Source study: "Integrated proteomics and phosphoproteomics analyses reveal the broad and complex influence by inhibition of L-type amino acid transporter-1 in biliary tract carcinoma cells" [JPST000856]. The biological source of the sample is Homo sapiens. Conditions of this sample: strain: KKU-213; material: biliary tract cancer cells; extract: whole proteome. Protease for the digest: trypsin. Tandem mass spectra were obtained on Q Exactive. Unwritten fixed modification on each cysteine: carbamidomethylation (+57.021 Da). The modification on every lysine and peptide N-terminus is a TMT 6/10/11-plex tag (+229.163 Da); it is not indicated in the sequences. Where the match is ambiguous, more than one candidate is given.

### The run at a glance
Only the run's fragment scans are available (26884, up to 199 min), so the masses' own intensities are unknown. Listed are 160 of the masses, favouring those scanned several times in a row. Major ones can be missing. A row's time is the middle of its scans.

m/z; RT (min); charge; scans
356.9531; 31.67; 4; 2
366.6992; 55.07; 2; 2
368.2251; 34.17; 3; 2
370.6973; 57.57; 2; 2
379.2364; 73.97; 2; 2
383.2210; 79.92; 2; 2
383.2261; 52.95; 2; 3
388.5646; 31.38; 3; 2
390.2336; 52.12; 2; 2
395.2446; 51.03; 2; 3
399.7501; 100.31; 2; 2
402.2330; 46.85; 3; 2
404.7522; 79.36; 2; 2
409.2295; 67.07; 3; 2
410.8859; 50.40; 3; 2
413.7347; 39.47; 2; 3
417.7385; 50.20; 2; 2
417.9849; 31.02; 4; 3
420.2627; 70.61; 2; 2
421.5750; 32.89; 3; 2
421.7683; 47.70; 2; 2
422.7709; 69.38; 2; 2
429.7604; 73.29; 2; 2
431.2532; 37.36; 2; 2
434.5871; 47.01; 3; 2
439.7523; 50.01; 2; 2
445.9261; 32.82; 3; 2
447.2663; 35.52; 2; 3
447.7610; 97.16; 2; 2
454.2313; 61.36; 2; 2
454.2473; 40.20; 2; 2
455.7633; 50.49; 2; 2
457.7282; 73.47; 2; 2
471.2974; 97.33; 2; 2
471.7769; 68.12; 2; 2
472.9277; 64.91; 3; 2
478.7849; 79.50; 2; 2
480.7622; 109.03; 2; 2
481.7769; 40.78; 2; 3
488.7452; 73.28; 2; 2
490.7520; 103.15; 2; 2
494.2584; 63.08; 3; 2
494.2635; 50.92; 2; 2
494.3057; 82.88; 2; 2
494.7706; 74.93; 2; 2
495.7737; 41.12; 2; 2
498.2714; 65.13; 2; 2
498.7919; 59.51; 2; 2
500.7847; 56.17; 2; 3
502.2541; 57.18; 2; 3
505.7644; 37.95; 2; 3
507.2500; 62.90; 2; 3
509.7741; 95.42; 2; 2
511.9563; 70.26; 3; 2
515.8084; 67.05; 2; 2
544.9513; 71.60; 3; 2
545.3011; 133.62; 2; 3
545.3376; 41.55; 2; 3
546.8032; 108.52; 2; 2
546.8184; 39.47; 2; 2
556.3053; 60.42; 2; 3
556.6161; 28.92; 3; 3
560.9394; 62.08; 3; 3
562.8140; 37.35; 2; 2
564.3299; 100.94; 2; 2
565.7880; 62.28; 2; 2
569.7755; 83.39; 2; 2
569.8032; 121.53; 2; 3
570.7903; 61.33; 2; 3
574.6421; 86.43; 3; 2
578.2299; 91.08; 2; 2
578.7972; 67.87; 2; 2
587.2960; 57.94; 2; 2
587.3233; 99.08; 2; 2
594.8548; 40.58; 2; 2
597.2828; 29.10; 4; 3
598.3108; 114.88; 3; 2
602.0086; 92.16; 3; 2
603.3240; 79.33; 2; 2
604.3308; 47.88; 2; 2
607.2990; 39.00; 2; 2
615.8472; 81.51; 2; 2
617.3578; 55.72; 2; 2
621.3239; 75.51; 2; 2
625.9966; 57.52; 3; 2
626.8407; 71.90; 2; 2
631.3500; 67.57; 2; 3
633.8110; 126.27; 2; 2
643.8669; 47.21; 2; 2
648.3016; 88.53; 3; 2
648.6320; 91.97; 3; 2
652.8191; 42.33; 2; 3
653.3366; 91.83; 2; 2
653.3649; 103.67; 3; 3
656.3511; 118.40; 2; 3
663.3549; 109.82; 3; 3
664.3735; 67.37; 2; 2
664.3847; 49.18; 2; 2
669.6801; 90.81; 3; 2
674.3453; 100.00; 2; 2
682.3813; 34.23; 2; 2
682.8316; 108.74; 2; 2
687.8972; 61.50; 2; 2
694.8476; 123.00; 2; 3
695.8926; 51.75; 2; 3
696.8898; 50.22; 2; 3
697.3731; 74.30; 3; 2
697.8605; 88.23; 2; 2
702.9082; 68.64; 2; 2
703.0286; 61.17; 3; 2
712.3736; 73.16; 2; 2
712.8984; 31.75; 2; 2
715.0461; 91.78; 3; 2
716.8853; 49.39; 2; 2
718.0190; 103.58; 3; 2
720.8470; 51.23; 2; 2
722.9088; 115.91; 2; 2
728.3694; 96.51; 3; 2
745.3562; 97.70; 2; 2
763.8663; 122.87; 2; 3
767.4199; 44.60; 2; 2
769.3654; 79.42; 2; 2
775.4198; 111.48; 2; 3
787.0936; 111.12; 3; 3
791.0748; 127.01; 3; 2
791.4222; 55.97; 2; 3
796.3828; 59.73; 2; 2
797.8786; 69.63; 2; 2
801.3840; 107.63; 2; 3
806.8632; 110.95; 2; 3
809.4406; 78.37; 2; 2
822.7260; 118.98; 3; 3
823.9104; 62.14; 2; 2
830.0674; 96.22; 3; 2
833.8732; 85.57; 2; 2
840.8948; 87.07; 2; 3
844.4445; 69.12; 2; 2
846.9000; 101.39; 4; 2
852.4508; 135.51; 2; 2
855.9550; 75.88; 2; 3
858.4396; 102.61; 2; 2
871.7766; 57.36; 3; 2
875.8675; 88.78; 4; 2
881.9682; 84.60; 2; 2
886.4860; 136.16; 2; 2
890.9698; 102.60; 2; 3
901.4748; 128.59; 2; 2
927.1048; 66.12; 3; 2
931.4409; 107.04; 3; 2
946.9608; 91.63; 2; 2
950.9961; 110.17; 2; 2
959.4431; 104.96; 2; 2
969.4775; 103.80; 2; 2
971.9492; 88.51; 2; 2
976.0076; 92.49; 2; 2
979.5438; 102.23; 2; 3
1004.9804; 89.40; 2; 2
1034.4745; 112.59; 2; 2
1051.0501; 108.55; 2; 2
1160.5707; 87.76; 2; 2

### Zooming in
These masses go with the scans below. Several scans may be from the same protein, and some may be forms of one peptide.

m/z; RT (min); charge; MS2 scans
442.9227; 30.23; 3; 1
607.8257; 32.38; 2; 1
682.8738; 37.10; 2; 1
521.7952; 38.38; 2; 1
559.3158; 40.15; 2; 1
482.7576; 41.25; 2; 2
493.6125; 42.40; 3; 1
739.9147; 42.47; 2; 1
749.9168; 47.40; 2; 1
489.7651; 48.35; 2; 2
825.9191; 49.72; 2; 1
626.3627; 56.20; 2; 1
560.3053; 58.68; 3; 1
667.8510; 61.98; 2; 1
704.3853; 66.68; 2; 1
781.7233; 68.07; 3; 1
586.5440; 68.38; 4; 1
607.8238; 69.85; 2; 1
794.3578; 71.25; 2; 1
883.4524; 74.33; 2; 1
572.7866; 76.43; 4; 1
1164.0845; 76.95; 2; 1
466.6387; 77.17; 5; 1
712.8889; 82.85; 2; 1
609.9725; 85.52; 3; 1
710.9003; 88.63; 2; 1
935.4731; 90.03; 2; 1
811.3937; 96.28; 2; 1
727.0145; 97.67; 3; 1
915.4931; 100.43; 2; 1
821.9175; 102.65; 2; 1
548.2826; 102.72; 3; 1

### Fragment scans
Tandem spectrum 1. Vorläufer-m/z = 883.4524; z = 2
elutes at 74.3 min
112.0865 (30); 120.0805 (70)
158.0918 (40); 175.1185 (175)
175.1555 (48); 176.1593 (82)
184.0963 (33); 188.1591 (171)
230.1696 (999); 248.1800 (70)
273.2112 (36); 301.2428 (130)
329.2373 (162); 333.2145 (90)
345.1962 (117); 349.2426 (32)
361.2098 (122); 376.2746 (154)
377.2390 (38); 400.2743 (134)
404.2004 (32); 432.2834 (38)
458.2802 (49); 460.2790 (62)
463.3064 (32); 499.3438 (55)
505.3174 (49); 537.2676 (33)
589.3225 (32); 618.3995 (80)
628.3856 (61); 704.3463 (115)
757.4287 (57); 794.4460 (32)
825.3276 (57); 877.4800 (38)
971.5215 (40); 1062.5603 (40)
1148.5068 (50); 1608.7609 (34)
Annotation:
230.1696 intact tag
333.2145 a1
361.2098 b1
376.2746 y1
432.2834 a2
460.2790 b2
505.3174 y2
589.3225 b3
618.3995 y3
704.3463 b4
877.4800 y6
1062.5603 y8
1148.5068 b9
What it could be:
- MVEDGQSGDLEK | 99%
From: Ras-responsive element-binding protein 1 (RREB1, Q92766)

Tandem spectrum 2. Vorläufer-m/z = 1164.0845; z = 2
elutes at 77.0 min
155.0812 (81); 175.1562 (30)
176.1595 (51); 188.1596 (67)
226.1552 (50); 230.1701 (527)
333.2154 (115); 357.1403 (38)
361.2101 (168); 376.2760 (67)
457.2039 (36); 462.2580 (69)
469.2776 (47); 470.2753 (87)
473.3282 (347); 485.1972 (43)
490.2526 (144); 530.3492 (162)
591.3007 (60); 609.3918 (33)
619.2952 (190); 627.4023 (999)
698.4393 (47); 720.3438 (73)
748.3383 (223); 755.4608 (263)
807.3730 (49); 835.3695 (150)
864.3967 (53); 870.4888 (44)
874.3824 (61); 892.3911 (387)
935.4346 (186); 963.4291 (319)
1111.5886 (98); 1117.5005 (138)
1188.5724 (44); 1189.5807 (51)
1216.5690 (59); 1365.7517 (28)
Annotation:
155.0812 internal PG
230.1701 intact tag
333.2154 a1
357.1403 internal PSGN[+0.9840]
361.2101 b1
376.2760 y1
462.2580 a2
473.3282 y2
485.1972 internal PSGN[+0.9840]GA
490.2526 b2
530.3492 y3
591.3007 a3
609.3918 y4-H2O
619.2952 b3
627.4023 y4
698.4393 y5
720.3438 a4
748.3383 b4
755.4608 y6
807.3730 a5
835.3695 b5
864.3967 a6
870.4888 y7
874.3824 b6-H2O
892.3911 b6
935.4346 a7
963.4291 b7
1111.5886 y10
1117.5005 b9
1188.5724 a10
1189.5807 a10 13C
1216.5690 b10
What it could be:
- MEEESGAPGVPSGN[+0.9840]GAPGPK | 99%
From: Heterogeneous nuclear ribonucleoprotein M (HNRNPM, P52272)

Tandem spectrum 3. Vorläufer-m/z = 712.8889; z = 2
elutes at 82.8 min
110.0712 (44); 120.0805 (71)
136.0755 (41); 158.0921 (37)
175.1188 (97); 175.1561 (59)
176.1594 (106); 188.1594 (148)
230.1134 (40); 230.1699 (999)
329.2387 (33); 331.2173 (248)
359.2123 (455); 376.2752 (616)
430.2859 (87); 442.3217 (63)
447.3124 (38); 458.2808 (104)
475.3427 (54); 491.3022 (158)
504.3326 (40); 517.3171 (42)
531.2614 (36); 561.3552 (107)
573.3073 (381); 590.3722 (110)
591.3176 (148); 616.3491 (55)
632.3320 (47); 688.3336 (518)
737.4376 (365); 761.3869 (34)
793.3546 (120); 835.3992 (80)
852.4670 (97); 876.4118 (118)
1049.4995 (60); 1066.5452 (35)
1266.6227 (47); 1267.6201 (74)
Annotation:
120.0805 imm F
230.1699 intact tag
331.2173 a1
359.2123 b1
376.2752 y1
430.2859 a2
458.2808 b2
491.3022 y2
573.3073 b3
590.3722 y3
688.3336 b4
737.4376 y4
835.3992 b5
852.4670 y5
1049.4995 b7
What it could be:
- EVDN[+0.9840]FVDK | 99%
From: Coatomer subunit delta (ARCN1, P48444)

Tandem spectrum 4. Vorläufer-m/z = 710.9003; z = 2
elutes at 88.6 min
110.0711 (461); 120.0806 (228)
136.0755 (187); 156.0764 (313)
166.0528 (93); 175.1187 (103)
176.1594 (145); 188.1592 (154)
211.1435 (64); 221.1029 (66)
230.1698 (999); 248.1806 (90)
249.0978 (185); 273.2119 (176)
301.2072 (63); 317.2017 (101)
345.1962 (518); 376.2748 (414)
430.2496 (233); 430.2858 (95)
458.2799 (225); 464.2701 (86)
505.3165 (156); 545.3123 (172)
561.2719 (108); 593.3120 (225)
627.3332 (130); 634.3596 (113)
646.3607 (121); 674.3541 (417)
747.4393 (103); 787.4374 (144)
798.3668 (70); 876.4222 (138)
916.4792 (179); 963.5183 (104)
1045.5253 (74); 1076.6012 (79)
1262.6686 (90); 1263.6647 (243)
Annotation:
230.1698 intact tag
317.2017 a1
345.1962 b1
376.2748 y1
430.2858 a2
458.2799 b2
505.3165 y2
545.3123 b3
634.3596 y3
646.3607 a4
674.3541 b4
747.4393 y4
787.4374 b5
916.4792 b6
963.5183 y6
1045.5253 b7
1076.6012 y7
What it could be:
- DLSELEEK | 99%
From: Leucine carboxyl methyltransferase 1 (LCMT1, Q9UIC8)

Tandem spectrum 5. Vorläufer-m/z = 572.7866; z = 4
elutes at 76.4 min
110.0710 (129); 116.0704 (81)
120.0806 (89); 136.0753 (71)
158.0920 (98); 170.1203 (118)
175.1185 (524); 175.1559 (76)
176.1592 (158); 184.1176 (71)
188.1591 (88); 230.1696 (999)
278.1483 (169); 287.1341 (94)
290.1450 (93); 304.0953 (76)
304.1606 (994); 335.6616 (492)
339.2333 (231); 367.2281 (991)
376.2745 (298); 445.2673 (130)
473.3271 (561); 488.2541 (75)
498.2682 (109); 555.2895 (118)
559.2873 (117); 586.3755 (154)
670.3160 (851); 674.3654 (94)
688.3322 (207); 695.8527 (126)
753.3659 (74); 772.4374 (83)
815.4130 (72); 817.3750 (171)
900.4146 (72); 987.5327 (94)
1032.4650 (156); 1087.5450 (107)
Annotation:
110.0710 imm H
158.0920 y1-NH3
175.1185 y1
184.1176 b1^2+
230.1696 intact tag
278.1483 b3^2+
287.1341 y2-NH3
304.0953 internal MGD
304.1606 y2
335.6616 b4^2+
339.2333 a1
367.2281 b1
445.2673 y5^2+
498.2682 b2
555.2895 b3
586.3755 internal DKL
670.3160 b4
695.8527 y10^2+
753.3659 y11^2+
987.5327 y6-NH3
What it could be:
- HMGDLN[+0.9840]GEEADKLDER | 90%
From: Midasin (MDN1, Q9NU22)

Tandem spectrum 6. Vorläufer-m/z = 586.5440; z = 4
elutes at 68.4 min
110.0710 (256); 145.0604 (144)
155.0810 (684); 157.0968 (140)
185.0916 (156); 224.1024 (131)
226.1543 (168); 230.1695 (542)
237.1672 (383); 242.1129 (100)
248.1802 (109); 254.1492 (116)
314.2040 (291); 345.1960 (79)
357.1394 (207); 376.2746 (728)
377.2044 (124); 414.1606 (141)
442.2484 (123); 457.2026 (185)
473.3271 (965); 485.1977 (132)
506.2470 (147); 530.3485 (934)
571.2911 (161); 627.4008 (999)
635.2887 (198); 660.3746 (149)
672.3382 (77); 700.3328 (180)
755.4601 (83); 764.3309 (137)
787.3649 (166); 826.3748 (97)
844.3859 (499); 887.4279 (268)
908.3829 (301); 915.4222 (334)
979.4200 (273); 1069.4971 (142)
Compared with scan 2, the neutral mass is about 15.99 Da heavier. Recurring here: scan 2's y1, y2, y3, y4 and y6. Shifted by that mass: scan 2's b1 to 377.2044, b2 to 506.2470, b3 to 635.2887, b4 to 764.3309, b6 to 908.3829.
Annotation:
145.0604 internal SG
155.0810 internal PG
157.0968 internal GV
185.0916 internal PS
224.1024 internal PSG-H2O
230.1695 intact tag
237.1672 y2^2+
242.1129 internal PSG
254.1492 internal PGV
314.2040 y4^2+
357.1394 internal PSGN[+0.9840]
376.2746 y1
377.2044 b1
414.1606 internal PSGN[+0.9840]G
442.2484 b2-CH4SO
473.3271 y2
485.1977 internal PSGN[+0.9840]GA
506.2470 b2
530.3485 y3
571.2911 b3-CH4SO
627.4008 y4
635.2887 b3
700.3328 b4-CH4SO
755.4601 y6
764.3309 b4
787.3649 b5-CH4SO
844.3859 b6-CH4SO
908.3829 b6
915.4222 b7-CH4SO
979.4200 b7
1069.4971 b9-CH4SO
What it could be:
- M[+15.9949]EEESGAPGVPSGN[+0.9840]GAPGPK | 90%
From: Heterogeneous nuclear ribonucleoprotein M (HNRNPM, P52272)

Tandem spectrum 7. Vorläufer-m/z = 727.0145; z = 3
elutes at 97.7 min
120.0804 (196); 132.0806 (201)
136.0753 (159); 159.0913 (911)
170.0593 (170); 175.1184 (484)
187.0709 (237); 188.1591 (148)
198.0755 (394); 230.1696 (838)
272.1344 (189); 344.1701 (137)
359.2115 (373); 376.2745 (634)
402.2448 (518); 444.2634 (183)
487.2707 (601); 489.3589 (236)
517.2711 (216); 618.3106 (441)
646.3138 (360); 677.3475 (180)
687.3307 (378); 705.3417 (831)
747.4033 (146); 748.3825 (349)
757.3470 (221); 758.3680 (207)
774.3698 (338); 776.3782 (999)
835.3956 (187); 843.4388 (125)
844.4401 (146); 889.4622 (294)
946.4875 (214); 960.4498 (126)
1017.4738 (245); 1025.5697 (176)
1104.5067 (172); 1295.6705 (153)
Annotation:
159.0913 imm W
175.1184 y1
187.0709 internal GE
230.1696 intact tag
272.1344 y2-NH3
359.2115 b1
402.2448 y3
487.2707 b2
517.2711 y4
618.3106 b3
646.3138 y5
677.3475 a4
687.3307 b4-H2O
705.3417 b4
748.3825 a5
757.3470 y6-NH3
758.3680 b5-H2O
774.3698 y6
776.3782 b5
889.4622 b6
946.4875 b7
960.4498 y7
1017.4738 y8
1104.5067 y9
What it could be:
- EQMSALGESGWQEDINR | 99%
From: Midasin (MDN1, Q9NU22)

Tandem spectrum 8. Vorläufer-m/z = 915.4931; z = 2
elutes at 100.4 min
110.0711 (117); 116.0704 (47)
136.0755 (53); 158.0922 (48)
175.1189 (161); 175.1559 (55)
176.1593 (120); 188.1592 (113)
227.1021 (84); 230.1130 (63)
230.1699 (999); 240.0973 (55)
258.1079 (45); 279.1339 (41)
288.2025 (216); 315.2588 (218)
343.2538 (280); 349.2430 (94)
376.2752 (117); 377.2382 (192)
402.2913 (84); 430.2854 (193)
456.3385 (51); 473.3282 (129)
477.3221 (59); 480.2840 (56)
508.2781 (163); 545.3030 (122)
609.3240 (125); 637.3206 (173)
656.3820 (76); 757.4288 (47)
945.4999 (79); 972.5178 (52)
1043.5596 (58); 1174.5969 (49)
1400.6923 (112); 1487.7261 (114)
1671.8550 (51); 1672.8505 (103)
Annotation:
158.0922 y1-NH3
175.1189 y1
230.1699 intact tag
288.2025 y2
315.2588 a1
343.2538 b1
402.2913 a2
430.2854 b2
545.3030 y4
656.3820 b4
757.4288 b5
945.4999 y8
972.5178 b7
1043.5596 b8
1174.5969 y10
1400.6923 y12
1487.7261 y13
What it could be:
- LSPETQSAIEQEIR | 99%
From: ATP-dependent zinc metalloprotease YME1L1 (YME1L1, Q96TA2)

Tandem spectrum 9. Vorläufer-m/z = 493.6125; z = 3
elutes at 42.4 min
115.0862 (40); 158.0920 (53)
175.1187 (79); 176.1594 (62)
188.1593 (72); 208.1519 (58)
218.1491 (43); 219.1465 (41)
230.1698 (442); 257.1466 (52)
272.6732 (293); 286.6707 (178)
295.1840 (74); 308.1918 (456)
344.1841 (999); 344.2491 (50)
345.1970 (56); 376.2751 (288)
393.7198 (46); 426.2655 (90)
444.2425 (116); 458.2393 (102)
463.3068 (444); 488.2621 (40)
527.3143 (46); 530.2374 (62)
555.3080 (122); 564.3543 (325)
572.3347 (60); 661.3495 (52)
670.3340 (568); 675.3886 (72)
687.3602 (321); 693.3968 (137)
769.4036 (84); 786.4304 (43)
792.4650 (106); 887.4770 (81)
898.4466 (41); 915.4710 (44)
Annotation:
230.1698 intact tag
286.6707 b3^2+
344.1841 b4^2+
376.2751 y1
393.7198 b5^2+
426.2655 b2-NH3
458.2393 b6^2+
463.3068 y2
555.3080 b3-NH3
564.3543 y3
572.3347 b3
670.3340 b4-NH3
675.3886 y4-H2O
687.3602 b4
693.3968 y4
769.4036 b5-NH3
786.4304 b5
792.4650 y5
887.4770 a6
898.4466 b6-NH3
915.4710 b6
What it could be:
- RGEDVETSK | 99%
From: Endothelial differentiation-related factor 1 (EDF1, O60869)

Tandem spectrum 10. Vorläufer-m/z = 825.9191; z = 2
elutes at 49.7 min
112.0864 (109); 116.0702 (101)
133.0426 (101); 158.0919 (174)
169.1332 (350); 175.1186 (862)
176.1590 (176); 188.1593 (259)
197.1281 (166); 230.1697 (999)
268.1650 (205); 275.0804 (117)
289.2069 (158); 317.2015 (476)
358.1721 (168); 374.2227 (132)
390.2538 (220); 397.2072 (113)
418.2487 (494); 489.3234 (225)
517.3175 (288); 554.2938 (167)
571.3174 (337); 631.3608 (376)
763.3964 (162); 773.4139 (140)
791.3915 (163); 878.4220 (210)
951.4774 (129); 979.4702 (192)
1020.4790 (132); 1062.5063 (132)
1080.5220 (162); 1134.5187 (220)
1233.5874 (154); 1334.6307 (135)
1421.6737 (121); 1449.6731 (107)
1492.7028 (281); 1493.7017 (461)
Annotation:
112.0864 imm R-NH3
133.0426 imm C(cam)
158.0919 y1-NH3
169.1332 internal PV-CO
175.1186 y1
197.1281 internal PV
230.1697 intact tag
268.1650 internal PVA
275.0804 internal NC
289.2069 a1
317.2015 b1
358.1721 y3-NH3
390.2538 a2
397.2072 internal PVAE
418.2487 b2
489.3234 a3
517.3175 b3
554.2938 y5-NH3
571.3174 y5
631.3608 b4
763.3964 a5
773.4139 y7
791.3915 b5
878.4220 b6
951.4774 a7
979.4702 b7
1020.4790 y9
1062.5063 b8-H2O
1080.5220 b8
1134.5187 y10
1233.5874 y11
1334.6307 y12
What it could be:
- STVNCSTTPVAER | 99%
From: Nuclear pore complex protein Nup88 (NUP88, Q99567)

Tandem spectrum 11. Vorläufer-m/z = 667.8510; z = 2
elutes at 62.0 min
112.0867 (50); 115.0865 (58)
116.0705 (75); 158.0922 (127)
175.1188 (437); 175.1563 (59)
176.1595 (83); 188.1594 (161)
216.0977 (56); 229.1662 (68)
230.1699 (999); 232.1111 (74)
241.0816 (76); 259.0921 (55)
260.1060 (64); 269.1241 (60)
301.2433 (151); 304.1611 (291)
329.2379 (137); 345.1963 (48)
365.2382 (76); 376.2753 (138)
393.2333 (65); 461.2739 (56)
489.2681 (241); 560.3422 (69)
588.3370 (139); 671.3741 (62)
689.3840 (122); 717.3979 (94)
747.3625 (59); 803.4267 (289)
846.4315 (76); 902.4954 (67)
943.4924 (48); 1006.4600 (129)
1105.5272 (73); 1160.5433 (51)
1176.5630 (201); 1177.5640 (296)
Annotation:
112.0867 imm R-NH3
158.0922 y1-NH3
175.1188 y1
216.0977 internal TN
230.1699 intact tag
232.1111 internal CV-CO
241.0816 internal EE-H2O
259.0921 internal EE
260.1060 internal CV
301.2433 a1
304.1611 y2
329.2379 b1
461.2739 a2
489.2681 b2
560.3422 a3
588.3370 b3
671.3741 b4-H2O
689.3840 b4
747.3625 y6
803.4267 b5
846.4315 y7
902.4954 b6
1006.4600 y8
What it could be:
- VCVTNVEER | 99%
From: Rho GTPase-activating protein 29 (ARHGAP29, Q52LW3)

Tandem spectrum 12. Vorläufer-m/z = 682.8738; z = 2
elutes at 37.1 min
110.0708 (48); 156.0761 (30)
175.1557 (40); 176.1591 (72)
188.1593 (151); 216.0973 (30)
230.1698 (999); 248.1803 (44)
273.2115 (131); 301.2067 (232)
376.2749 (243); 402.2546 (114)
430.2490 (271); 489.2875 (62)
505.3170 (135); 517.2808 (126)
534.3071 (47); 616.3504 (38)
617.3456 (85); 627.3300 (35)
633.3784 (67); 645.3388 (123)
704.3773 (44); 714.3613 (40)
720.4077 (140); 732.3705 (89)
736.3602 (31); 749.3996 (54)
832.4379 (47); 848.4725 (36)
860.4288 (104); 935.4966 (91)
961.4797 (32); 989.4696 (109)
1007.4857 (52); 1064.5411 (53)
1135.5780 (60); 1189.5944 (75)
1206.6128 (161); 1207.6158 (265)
Annotation:
216.0973 internal SQ
230.1698 intact tag
273.2115 a1
301.2067 b1
376.2749 y1
402.2546 a2
430.2490 b2
489.2875 a3
505.3170 y2
517.2808 b3
616.3504 y3-NH3
617.3456 a4
627.3300 b4-H2O
633.3784 y3
645.3388 b4
704.3773 a5
714.3613 b5-H2O
720.4077 y4
732.3705 b5
832.4379 a6
848.4725 y5
860.4288 b6
935.4966 y6
961.4797 a7
989.4696 b7
1064.5411 y7
What it could be:
- AESQSQEK | 99%
From: SH3 and PX domain-containing protein 2A (SH3PXD2A, Q5TCZ1)

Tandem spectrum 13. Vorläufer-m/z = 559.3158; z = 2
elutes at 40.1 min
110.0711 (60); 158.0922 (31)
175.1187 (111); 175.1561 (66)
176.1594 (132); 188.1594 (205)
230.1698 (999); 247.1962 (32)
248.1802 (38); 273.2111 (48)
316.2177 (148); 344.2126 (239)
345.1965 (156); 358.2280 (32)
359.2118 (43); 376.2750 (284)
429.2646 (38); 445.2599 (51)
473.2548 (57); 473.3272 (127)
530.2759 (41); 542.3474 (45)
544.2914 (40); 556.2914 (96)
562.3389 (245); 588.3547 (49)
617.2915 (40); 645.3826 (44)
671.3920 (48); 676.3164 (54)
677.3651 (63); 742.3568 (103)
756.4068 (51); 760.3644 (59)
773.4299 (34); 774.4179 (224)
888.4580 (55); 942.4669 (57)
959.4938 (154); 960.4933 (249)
Annotation:
230.1698 intact tag
359.2118 b1
376.2750 y1
445.2599 a3
473.2548 b3
473.3272 y2
530.2759 b4
588.3547 y3
742.3568 b6
What it could be:
- EGGGN[+0.9840]PK | 99%
From: Talin-2 (TLN2, Q9Y4G6)

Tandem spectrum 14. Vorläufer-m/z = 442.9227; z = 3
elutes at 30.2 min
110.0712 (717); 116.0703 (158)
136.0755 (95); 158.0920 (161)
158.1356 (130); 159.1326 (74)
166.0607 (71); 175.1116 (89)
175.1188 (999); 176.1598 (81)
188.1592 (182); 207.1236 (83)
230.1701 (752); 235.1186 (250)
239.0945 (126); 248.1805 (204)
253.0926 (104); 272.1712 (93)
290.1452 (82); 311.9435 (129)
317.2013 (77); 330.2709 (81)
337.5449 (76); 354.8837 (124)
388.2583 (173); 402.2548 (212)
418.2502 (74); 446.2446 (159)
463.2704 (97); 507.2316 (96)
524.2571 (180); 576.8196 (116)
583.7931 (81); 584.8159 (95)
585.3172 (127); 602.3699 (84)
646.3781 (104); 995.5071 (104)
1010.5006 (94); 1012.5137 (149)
Annotation:
110.0712 imm H
158.0920 y1-NH3
175.1188 y1
207.1236 internal PH-CO
230.1701 intact tag
235.1186 internal PH
253.0926 internal HD
290.1452 y2
317.2013 b1
402.2548 b3^2+
418.2502 a2
446.2446 b2
507.2316 y4-NH3
524.2571 y4
576.8196 b6^2+
What it could be:
- SEKPHDR | 75%
From: Cdc42 effector protein 1 (CDC42EP1, Q00587), if the peptide is right

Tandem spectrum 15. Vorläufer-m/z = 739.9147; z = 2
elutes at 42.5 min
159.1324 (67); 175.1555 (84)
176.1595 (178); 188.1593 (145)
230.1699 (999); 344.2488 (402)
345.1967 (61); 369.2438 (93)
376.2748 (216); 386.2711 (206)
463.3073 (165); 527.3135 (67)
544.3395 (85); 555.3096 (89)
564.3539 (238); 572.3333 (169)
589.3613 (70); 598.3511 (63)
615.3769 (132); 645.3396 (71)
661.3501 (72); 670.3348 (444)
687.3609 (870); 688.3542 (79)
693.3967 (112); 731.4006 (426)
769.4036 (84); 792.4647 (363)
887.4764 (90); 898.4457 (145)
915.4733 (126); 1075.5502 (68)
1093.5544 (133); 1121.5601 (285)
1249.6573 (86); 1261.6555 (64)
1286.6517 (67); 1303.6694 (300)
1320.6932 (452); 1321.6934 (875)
Same neutral mass as scan 9, at another charge and at about the same time. Shared peaks include scan 9's b3, b4, b6, y1, y2, y3, y4 and y5.
Annotation:
230.1699 intact tag
376.2748 y1
386.2711 b1
463.3073 y2
544.3395 a3
555.3096 b3-NH3
564.3539 y3
572.3333 b3
670.3348 b4-NH3
687.3609 b4
693.3967 y4
731.4006 p-NH3^2+
769.4036 b5-NH3
792.4647 y5
887.4764 a6
898.4457 b6-NH3
915.4733 b6
1075.5502 y8-H2O
1093.5544 y8
What it could be:
- RGEDVETSK | 99%
From: Endothelial differentiation-related factor 1 (EDF1, O60869)

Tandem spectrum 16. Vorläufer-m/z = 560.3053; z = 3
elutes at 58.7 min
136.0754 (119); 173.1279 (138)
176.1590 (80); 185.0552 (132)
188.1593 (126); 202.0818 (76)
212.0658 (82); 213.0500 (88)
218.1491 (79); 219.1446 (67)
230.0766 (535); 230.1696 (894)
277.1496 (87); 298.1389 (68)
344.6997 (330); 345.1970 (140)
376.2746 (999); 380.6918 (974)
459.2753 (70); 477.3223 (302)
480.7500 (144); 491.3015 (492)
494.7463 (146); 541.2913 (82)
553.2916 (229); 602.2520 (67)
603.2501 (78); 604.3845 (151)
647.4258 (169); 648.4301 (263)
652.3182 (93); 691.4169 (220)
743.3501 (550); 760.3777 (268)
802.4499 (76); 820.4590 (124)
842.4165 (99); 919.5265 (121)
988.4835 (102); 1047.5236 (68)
Annotation:
230.1696 intact tag
345.1970 b1
376.2746 y1
380.6918 b5^2+
491.3015 y2
494.7463 b7^2+
541.2913 b3-NH3
604.3845 y3
652.3182 b10^2+
691.4169 y4
743.3501 b5-NH3
760.3777 b5
802.4499 y5-H2O
820.4590 y5
842.4165 b6-NH3
919.5265 y6
988.4835 b7
What it could be:
- DRGSDVESLDK | 99%
From: ATP-dependent zinc metalloprotease YME1L1 (YME1L1, Q96TA2)

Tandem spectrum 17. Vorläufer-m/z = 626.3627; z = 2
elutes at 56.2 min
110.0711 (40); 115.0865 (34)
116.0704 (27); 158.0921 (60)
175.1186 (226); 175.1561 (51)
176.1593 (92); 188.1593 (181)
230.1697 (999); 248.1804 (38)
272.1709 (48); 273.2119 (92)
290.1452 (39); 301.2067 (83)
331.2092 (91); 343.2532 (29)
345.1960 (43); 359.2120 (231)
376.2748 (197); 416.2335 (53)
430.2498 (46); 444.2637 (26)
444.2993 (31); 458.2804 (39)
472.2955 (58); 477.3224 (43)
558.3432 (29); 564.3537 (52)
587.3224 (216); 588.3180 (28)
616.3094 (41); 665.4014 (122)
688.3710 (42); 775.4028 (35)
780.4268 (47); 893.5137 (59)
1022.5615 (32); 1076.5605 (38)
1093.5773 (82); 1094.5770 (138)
Annotation:
230.1697 intact tag
359.2120 b1
376.2748 y1
444.2993 a2
472.2955 b2
477.3224 y2
564.3537 y3
587.3224 b3
665.4014 y4
688.3710 b4
775.4028 b5
780.4268 y5
893.5137 y6
What it could be:
- EIDTSTK | 99%
From: Retinoblastoma-associated protein (RB1, P06400)

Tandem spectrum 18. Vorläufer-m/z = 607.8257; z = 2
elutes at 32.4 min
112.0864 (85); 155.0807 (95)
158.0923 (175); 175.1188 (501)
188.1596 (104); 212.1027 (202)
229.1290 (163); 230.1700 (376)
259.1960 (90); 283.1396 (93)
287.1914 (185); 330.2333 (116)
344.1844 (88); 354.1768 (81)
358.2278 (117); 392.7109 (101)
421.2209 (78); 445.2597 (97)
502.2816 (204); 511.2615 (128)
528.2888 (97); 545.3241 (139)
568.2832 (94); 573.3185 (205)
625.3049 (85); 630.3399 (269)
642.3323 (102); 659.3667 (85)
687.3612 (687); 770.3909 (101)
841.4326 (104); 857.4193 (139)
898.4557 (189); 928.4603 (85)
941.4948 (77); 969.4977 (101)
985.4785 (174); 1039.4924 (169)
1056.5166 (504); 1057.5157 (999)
Annotation:
112.0864 imm R-NH3
155.0807 internal GP
158.0923 y1-NH3
175.1188 y1
212.1027 internal GGP
229.1290 y2-NH3
230.1700 intact tag
259.1960 a1
283.1396 internal AGGP
287.1914 b1
330.2333 a2
354.1768 internal PGGAA
358.2278 b2
445.2597 b3
502.2816 b4
511.2615 y6-NH3
528.2888 y6
545.3241 a5
568.2832 y7-NH3
573.3185 b5
625.3049 y8-NH3
630.3399 b6
642.3323 y8
659.3667 a7
687.3612 b7
770.3909 y10
841.4326 b9
857.4193 y11
898.4557 b10
928.4603 y12
941.4948 a11
969.4977 b11
What it could be:
- GASGAGGPGGAAR | 99%
From: E3 ubiquitin-protein ligase TRIM47 (TRIM47, Q96LD4)

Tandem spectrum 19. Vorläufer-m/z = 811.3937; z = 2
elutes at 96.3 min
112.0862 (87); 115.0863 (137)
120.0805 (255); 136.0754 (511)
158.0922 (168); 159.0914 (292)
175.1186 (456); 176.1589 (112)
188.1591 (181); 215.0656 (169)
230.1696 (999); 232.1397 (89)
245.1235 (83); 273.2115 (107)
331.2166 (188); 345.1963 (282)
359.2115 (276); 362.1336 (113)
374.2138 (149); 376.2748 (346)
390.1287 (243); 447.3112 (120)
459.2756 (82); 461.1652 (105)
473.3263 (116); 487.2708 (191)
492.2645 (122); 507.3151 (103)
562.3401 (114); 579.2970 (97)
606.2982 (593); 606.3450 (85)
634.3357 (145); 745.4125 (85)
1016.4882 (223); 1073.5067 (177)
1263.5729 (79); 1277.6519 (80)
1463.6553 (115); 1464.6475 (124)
Annotation: no assignments
What it could be: none found

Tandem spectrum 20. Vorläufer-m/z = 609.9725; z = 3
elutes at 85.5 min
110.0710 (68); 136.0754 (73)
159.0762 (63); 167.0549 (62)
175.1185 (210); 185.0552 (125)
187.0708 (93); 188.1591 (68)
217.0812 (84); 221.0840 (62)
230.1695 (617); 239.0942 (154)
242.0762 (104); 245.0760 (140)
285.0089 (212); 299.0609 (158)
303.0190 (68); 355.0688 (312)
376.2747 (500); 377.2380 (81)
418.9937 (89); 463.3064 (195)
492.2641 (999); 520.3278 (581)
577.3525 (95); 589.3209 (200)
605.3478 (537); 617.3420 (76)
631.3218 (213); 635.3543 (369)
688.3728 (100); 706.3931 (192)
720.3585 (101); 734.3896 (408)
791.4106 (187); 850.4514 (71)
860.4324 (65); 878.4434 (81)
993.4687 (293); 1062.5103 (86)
Annotation:
159.0762 internal EG-CO
187.0708 internal EG
217.0812 internal DE-CO
230.1695 intact tag
245.0760 internal DE
376.2747 y1
377.2380 b1
463.3064 y2
492.2641 b2
520.3278 y3
577.3525 a3
605.3478 b3
617.3420 y4-H2O
635.3543 y4
706.3931 y5
734.3896 b4
791.4106 b5
850.4514 a6
860.4324 b6-H2O
878.4434 b6
993.4687 b7
What it could be:
- FDIEGSDEADGSK | 99%
From: Retinoblastoma-associated protein (RB1, P06400)

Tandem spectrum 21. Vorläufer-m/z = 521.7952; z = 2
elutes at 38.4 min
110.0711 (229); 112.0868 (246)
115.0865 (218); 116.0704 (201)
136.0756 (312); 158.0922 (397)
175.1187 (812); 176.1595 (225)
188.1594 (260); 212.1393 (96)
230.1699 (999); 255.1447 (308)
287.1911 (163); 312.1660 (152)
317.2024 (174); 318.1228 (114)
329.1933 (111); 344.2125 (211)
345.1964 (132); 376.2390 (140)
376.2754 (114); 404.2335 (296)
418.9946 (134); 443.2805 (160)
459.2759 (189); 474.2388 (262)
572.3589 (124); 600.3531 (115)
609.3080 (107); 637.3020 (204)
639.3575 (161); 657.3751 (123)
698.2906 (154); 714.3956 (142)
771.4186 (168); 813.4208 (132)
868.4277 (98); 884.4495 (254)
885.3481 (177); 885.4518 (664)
Annotation:
112.0868 imm R-NH3
158.0922 y1-NH3
175.1187 y1
230.1699 intact tag
255.1447 y2-NH3
312.1660 y3-NH3
317.2024 b1
329.1933 y3
376.2390 a2
404.2335 b2
572.3589 a4
600.3531 b4
639.3575 y7
657.3751 b5
714.3956 b6
771.4186 b7
What it could be:
- SSPVGGGPR | 99%
From: Cdc42 effector protein 1 (CDC42EP1, Q00587)

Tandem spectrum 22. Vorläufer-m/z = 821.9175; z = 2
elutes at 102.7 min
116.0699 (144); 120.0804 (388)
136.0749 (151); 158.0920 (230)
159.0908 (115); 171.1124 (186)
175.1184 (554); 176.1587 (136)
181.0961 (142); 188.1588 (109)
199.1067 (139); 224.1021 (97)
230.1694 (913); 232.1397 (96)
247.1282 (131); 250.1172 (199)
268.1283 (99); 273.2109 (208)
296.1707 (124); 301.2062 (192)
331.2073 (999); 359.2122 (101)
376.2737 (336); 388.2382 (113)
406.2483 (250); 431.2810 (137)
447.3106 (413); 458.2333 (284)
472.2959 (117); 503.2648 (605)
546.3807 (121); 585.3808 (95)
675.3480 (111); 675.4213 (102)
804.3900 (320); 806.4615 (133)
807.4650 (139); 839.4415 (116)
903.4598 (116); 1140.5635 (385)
Annotation:
120.0804 imm F
158.0920 y1-NH3
175.1184 y1
230.1694 intact tag
273.2109 a1
301.2062 b1
331.2073 y3
388.2382 b2
503.2648 b3
675.3480 b5
804.3900 b6
839.4415 y7
903.4598 b7
1140.5635 y10
What it could be:
- ASN[+0.9840]TAEVFFDGVR | 99%
From: Very long-chain specific acyl-CoA dehydrogenase, mitochondrial (ACADVL, P49748)

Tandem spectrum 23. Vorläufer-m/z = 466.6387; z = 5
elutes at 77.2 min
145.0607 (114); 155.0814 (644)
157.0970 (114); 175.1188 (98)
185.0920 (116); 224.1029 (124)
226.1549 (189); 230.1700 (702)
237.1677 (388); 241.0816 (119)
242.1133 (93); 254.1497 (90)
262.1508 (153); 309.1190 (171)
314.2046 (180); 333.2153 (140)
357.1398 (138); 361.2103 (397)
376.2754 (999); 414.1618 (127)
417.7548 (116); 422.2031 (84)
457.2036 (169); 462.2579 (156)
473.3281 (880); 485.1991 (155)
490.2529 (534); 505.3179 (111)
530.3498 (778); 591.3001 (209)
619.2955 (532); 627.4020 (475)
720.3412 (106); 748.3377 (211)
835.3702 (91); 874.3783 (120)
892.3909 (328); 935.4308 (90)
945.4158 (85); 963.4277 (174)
Annotation:
145.0607 internal SG
155.0814 internal PG
157.0970 internal GV
185.0920 internal PS
224.1029 internal PSG-H2O
230.1700 intact tag
237.1677 y2^2+
242.1133 internal PSG
254.1497 internal PGV
314.2046 y4^2+
333.2153 a1
357.1398 internal PSGN[+0.9840]
361.2103 b1
376.2754 y1
414.1618 internal PSGN[+0.9840]G
462.2579 a2
473.3281 y2
485.1991 internal PSGN[+0.9840]GA
490.2529 b2
530.3498 y3
591.3001 a3
619.2955 b3
627.4020 y4
720.3412 a4
748.3377 b4
835.3702 b5
874.3783 b6-H2O
892.3909 b6
935.4308 a7
945.4158 b7-H2O
963.4277 b7
What it could be:
- MEEESGAPGVPSGN[+0.9840]GAPGPK via the M+2 peak | 90%
From: Heterogeneous nuclear ribonucleoprotein M (HNRNPM, P52272)

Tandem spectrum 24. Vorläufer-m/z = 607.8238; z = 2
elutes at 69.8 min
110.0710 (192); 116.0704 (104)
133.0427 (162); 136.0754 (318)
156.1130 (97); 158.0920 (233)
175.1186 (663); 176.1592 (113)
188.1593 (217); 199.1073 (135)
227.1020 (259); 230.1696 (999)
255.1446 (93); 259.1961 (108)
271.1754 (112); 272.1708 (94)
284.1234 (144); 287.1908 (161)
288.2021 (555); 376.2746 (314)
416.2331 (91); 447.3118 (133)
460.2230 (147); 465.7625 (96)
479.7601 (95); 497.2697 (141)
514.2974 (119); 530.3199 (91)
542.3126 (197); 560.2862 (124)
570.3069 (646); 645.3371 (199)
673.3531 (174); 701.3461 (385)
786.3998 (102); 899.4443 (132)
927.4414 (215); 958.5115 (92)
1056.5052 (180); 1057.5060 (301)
Annotation:
158.0920 y1-NH3
175.1186 y1
199.1073 internal PE-CO
227.1020 internal PE
230.1696 intact tag
259.1961 a1
271.1754 y2-NH3
284.1234 internal PGE
287.1908 b1
288.2021 y2
497.2697 y4-NH3
514.2974 y4
542.3126 a4
570.3069 b4
645.3371 y5
673.3531 a5
701.3461 b5
899.4443 a7
927.4414 b7
What it could be:
- GPGEMPEIR | 99%
From: Midasin (MDN1, Q9NU22)

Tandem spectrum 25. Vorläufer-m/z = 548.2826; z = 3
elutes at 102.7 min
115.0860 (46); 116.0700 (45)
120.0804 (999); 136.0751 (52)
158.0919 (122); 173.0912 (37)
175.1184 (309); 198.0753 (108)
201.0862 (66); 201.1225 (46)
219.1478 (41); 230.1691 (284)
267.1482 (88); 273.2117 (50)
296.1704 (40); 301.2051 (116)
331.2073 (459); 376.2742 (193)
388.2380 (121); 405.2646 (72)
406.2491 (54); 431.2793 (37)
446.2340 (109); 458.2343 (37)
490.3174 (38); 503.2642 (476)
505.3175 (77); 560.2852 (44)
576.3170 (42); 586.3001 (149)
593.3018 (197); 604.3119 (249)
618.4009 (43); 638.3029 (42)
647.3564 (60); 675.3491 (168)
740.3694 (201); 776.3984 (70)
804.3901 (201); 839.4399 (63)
Same neutral mass as scan 22, at another charge and at about the same time. Shared peaks include that scan's b1, b2, b3, b5, b6, y1, y3 and y7.
Annotation:
120.0804 imm F
158.0919 y1-NH3
173.0912 internal TA
175.1184 y1
201.0862 internal AE
230.1691 intact tag
273.2117 a1
301.2051 b1
331.2073 y3
388.2380 b2
446.2340 y4
503.2642 b3
576.3170 a4
586.3001 b4-H2O
593.3018 y5
604.3119 b4
647.3564 a5
675.3491 b5
740.3694 y6
776.3984 a6
804.3901 b6
839.4399 y7
What it could be:
- ASN[+0.9840]TAEVFFDGVR | 99%
From: Very long-chain specific acyl-CoA dehydrogenase, mitochondrial (ACADVL, P49748)

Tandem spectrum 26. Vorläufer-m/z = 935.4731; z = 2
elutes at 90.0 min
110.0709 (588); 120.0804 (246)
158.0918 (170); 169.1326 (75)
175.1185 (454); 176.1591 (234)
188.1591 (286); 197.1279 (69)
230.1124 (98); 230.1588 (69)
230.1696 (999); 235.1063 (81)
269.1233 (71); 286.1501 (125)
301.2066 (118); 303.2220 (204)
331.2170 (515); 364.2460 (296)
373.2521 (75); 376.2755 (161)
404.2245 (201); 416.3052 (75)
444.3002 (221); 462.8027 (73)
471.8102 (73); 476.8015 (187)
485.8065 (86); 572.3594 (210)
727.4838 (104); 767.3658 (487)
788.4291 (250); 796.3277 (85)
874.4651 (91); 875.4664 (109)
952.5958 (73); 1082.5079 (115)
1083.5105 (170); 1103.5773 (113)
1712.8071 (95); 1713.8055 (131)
Annotation:
120.0804 imm F
158.0918 y1-NH3
175.1185 y1
230.1124 internal QT
230.1696 intact tag
235.1063 internal SF
286.1501 y2-NH3
303.2220 a1
331.2170 b1
404.2245 y3
416.3052 a2
444.3002 b2
572.3594 b3
767.3658 y6
788.4291 b5
875.4664 b6
1082.5079 y9
1103.5773 b8
What it could be:
- TLQTDSIDSFETQR | 99%
From: Retinoblastoma-associated protein (RB1, P06400)

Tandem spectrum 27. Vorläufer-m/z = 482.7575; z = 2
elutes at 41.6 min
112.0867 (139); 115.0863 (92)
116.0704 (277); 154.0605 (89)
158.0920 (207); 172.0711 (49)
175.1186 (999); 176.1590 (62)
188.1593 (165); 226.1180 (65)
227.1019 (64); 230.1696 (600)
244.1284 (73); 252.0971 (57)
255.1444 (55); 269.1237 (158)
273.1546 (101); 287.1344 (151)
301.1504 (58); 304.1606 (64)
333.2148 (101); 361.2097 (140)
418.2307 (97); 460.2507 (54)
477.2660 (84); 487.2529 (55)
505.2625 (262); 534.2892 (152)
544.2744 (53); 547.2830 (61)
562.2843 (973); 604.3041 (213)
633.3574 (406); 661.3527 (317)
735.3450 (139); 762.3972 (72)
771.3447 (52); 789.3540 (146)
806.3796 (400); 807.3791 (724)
Annotation:
112.0867 imm R-NH3
158.0920 y1-NH3
175.1186 y1
226.1180 internal SGV-H2O
230.1696 intact tag
244.1284 internal SGV
287.1344 y2-NH3
301.1504 internal GSGV
304.1606 y2
333.2148 a1
361.2097 b1
418.2307 b2
460.2507 y4
477.2660 a3
487.2529 b3-H2O
505.2625 b3
534.2892 a4
544.2744 b4-H2O
547.2830 y5
562.2843 b4
604.3041 y6
633.3574 a5
661.3527 b5
What it could be:
- MGSGVER | 99%
From: Heterogeneous nuclear ribonucleoprotein M (HNRNPM, P52272)

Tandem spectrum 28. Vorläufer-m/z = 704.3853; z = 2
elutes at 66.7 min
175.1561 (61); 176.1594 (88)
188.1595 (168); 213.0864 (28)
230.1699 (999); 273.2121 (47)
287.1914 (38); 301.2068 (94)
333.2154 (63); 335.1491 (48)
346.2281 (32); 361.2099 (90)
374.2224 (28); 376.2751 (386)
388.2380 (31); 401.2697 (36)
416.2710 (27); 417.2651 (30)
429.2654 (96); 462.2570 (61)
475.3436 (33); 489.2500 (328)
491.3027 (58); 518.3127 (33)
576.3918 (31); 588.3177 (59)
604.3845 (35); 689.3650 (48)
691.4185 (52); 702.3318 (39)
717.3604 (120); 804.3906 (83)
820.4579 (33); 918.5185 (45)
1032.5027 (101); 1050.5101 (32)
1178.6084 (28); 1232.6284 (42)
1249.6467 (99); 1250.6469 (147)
Relative to scan 16, this peptide measures about 271.14 Da lighter. Recurring here: scan 16's y1, y2, y3, y4 and y5. Moved by the same mass: that scan's b5 to 489.2500 (b3 here), b7 to 717.3604 (b5 here).
Annotation:
230.1699 intact tag
287.1914 b1
346.2281 a2
374.2224 b2
376.2751 y1
489.2500 b3
491.3027 y2
588.3177 b4
604.3845 y3
689.3650 a5
691.4185 y4
717.3604 b5
804.3906 b6
820.4579 y5
1032.5027 b8
What it could be:
- GSDVESLDK | 90%
From: ATP-dependent zinc metalloprotease YME1L1 (YME1L1, Q96TA2)

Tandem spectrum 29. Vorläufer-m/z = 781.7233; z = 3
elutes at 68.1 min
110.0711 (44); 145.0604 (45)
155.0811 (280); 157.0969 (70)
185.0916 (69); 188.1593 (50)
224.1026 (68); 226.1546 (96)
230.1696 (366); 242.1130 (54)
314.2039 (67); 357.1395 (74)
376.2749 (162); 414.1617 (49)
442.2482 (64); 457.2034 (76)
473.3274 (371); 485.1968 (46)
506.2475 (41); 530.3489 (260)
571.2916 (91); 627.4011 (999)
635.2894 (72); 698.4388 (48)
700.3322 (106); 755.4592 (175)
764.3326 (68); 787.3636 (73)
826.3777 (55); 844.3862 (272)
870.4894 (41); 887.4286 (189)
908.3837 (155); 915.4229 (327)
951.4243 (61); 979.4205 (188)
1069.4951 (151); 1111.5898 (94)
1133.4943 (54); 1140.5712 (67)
Same neutral mass as scan 6, in a different charge state and at about the same time. Shared peaks include that scan's b6, b7, y1, y2, y3, y4, y4^2+ and y6.
Annotation:
145.0604 internal SG
155.0811 internal PG
157.0969 internal GV
185.0916 internal PS
224.1026 internal PSG-H2O
230.1696 intact tag
242.1130 internal PSG
314.2039 y4^2+
357.1395 internal PSGN[+0.9840]
376.2749 y1
414.1617 internal PSGN[+0.9840]G
442.2482 b2-CH4SO
473.3274 y2
485.1968 internal PSGN[+0.9840]GA
506.2475 b2
530.3489 y3
571.2916 b3-CH4SO
627.4011 y4
635.2894 b3
698.4388 y5
700.3322 b4-CH4SO
755.4592 y6
764.3326 b4
787.3636 b5-CH4SO
844.3862 b6-CH4SO
870.4894 y7
908.3837 b6
915.4229 b7-CH4SO
951.4243 a7
979.4205 b7
1069.4951 b9-CH4SO
1111.5898 y10
1133.4943 b9
What it could be:
- M[+15.9949]EEESGAPGVPSGN[+0.9840]GAPGPK | 98%
From: Heterogeneous nuclear ribonucleoprotein M (HNRNPM, P52272)

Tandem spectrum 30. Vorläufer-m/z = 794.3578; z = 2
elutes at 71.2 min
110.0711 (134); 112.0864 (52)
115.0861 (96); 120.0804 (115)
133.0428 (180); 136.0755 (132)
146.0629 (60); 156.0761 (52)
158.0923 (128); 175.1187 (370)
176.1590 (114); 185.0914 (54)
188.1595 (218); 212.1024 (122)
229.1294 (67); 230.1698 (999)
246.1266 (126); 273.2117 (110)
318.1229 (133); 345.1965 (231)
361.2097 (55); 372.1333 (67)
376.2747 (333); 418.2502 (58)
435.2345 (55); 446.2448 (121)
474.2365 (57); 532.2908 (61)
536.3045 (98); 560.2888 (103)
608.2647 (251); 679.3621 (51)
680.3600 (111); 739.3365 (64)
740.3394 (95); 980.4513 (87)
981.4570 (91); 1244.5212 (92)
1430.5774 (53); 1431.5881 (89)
Annotation:
112.0864 imm R-NH3
120.0804 imm F
133.0428 imm C(cam)
158.0923 y1-NH3
175.1187 y1
230.1698 intact tag
318.1229 y2-NH3
345.1965 b1
418.2502 a2
446.2448 b2
532.2908 a3
560.2888 b3
608.2647 y4
980.4513 b7
981.4570 b7 13C
What it could be:
- DTNFGTN[+0.9840]CICR | 95%
From: Protein BUD31 homolog (BUD31, P41223)

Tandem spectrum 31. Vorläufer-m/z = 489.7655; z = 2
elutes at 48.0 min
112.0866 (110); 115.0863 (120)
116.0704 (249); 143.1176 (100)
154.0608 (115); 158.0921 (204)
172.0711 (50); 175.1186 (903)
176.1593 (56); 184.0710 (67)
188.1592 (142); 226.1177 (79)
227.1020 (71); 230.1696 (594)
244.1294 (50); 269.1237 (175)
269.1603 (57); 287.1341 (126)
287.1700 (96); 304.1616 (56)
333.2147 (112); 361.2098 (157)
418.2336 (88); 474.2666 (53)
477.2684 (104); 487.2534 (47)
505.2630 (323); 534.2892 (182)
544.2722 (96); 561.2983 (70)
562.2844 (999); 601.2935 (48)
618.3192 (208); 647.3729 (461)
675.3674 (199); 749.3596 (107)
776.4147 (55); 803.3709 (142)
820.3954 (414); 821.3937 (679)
Annotation:
112.0866 imm R-NH3
158.0921 y1-NH3
175.1186 y1
230.1696 intact tag
287.1341 y2-NH3
304.1616 y2
333.2147 a1
361.2098 b1
418.2336 b2
474.2666 y4
477.2684 a3
487.2534 b3-H2O
505.2630 b3
534.2892 a4
544.2722 b4-H2O
561.2983 y5
562.2844 b4
601.2935 y6-NH3
618.3192 y6
647.3729 a5
675.3674 b5
What it could be:
- MGSGIER | 99%
From: Heterogeneous nuclear ribonucleoprotein M (HNRNPM, P52272)

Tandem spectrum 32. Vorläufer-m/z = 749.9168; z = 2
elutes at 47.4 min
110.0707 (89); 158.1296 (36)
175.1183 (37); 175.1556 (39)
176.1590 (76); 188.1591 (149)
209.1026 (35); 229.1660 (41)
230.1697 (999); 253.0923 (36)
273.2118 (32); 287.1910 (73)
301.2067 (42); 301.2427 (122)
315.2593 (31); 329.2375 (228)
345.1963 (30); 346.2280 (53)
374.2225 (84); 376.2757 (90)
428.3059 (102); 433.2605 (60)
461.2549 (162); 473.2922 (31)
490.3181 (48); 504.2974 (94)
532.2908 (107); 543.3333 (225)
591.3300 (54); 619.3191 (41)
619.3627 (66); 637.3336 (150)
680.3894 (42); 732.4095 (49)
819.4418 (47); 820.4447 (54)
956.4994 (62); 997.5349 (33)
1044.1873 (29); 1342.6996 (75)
Annotation:
110.0707 imm H
230.1697 intact tag
301.2427 a1
329.2375 b1
376.2757 y1
428.3059 b2
473.2922 y2-NH3
490.3181 y2
543.3333 b3
619.3627 y3
680.3894 b4
819.4418 y5
956.4994 y6
What it could be:
- VVDHAEENK | 99%
From: Rho GTPase-activating protein 29 (ARHGAP29, Q52LW3)

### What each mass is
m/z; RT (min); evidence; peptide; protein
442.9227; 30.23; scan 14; SEKPHDR (uncertain); CDC42EP1, if the peptide is right
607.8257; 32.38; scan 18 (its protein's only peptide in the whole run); GASGAGGPGGAAR; TRIM47 (rests on one peptide)
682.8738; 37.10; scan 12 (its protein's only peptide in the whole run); AESQSQEK; SH3PXD2A (rests on one peptide)
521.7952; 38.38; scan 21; SSPVGGGPR; CDC42EP1
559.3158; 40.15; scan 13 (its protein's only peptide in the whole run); EGGGN[+0.9840]PK; TLN2 (rests on one peptide)
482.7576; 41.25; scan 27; MGSGVER; HNRNPM
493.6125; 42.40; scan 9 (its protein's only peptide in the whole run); RGEDVETSK; EDF1 (rests on one peptide)
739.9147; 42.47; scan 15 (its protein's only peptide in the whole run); RGEDVETSK; EDF1 (rests on one peptide)
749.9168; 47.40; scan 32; VVDHAEENK; ARHGAP29
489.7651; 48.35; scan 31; MGSGIER; HNRNPM
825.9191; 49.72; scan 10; STVNCSTTPVAER; NUP88
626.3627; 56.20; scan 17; EIDTSTK; RB1
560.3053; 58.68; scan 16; DRGSDVESLDK; YME1L1
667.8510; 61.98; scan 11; VCVTNVEER; ARHGAP29
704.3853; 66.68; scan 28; GSDVESLDK; YME1L1
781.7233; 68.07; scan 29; M[+15.9949]EEESGAPGVPSGN[+0.9840]GAPGPK; HNRNPM
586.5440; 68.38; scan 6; M[+15.9949]EEESGAPGVPSGN[+0.9840]GAPGPK; HNRNPM
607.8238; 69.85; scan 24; GPGEMPEIR; MDN1
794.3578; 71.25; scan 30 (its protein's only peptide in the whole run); DTNFGTN[+0.9840]CICR; BUD31 (rests on one peptide)
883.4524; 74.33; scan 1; MVEDGQSGDLEK; RREB1
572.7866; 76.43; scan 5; HMGDLN[+0.9840]GEEADKLDER; MDN1
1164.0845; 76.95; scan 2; MEEESGAPGVPSGN[+0.9840]GAPGPK; HNRNPM
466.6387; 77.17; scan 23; MEEESGAPGVPSGN[+0.9840]GAPGPK via the M+2 peak; HNRNPM
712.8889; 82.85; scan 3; EVDN[+0.9840]FVDK; ARCN1
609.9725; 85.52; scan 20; FDIEGSDEADGSK; RB1
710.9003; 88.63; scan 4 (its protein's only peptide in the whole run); DLSELEEK; LCMT1 (rests on one peptide)
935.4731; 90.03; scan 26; TLQTDSIDSFETQR; RB1
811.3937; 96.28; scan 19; not assigned; -
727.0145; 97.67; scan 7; EQMSALGESGWQEDINR; MDN1
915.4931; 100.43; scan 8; LSPETQSAIEQEIR; YME1L1
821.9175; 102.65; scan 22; ASN[+0.9840]TAEVFFDGVR; ACADVL
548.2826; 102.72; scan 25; ASN[+0.9840]TAEVFFDGVR; ACADVL

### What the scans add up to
- Scans 2, 6, 23, 27, 29 and 31: 3 peptides of Heterogeneous nuclear ribonucleoprotein M (HNRNPM, P52272). These scans cover residues 18-37, 450-456 and 511-517 of its 730 residues.
- Scans 5, 7 and 24: 3 peptides of Midasin (MDN1, Q9NU22). These scans cover residues 2831-2847, 4762-4777 and 5547-5555 of its 5596 residues.
- Scans 8, 16 and 28: 3 peptides of ATP-dependent zinc metalloprotease YME1L1 (YME1L1, Q96TA2). These scans cover residues 243-253 and 709-722 of its 773 residues.
- Scans 11 and 32: 2 peptides of Rho GTPase-activating protein 29 (ARHGAP29, Q52LW3). These scans cover residues 391-399 and 828-836 of its 1261 residues.
- Scans 17, 20 and 26: 3 peptides of Retinoblastoma-associated protein (RB1, P06400). These scans cover residues 137-143, 342-355 and 877-889 of its 928 residues.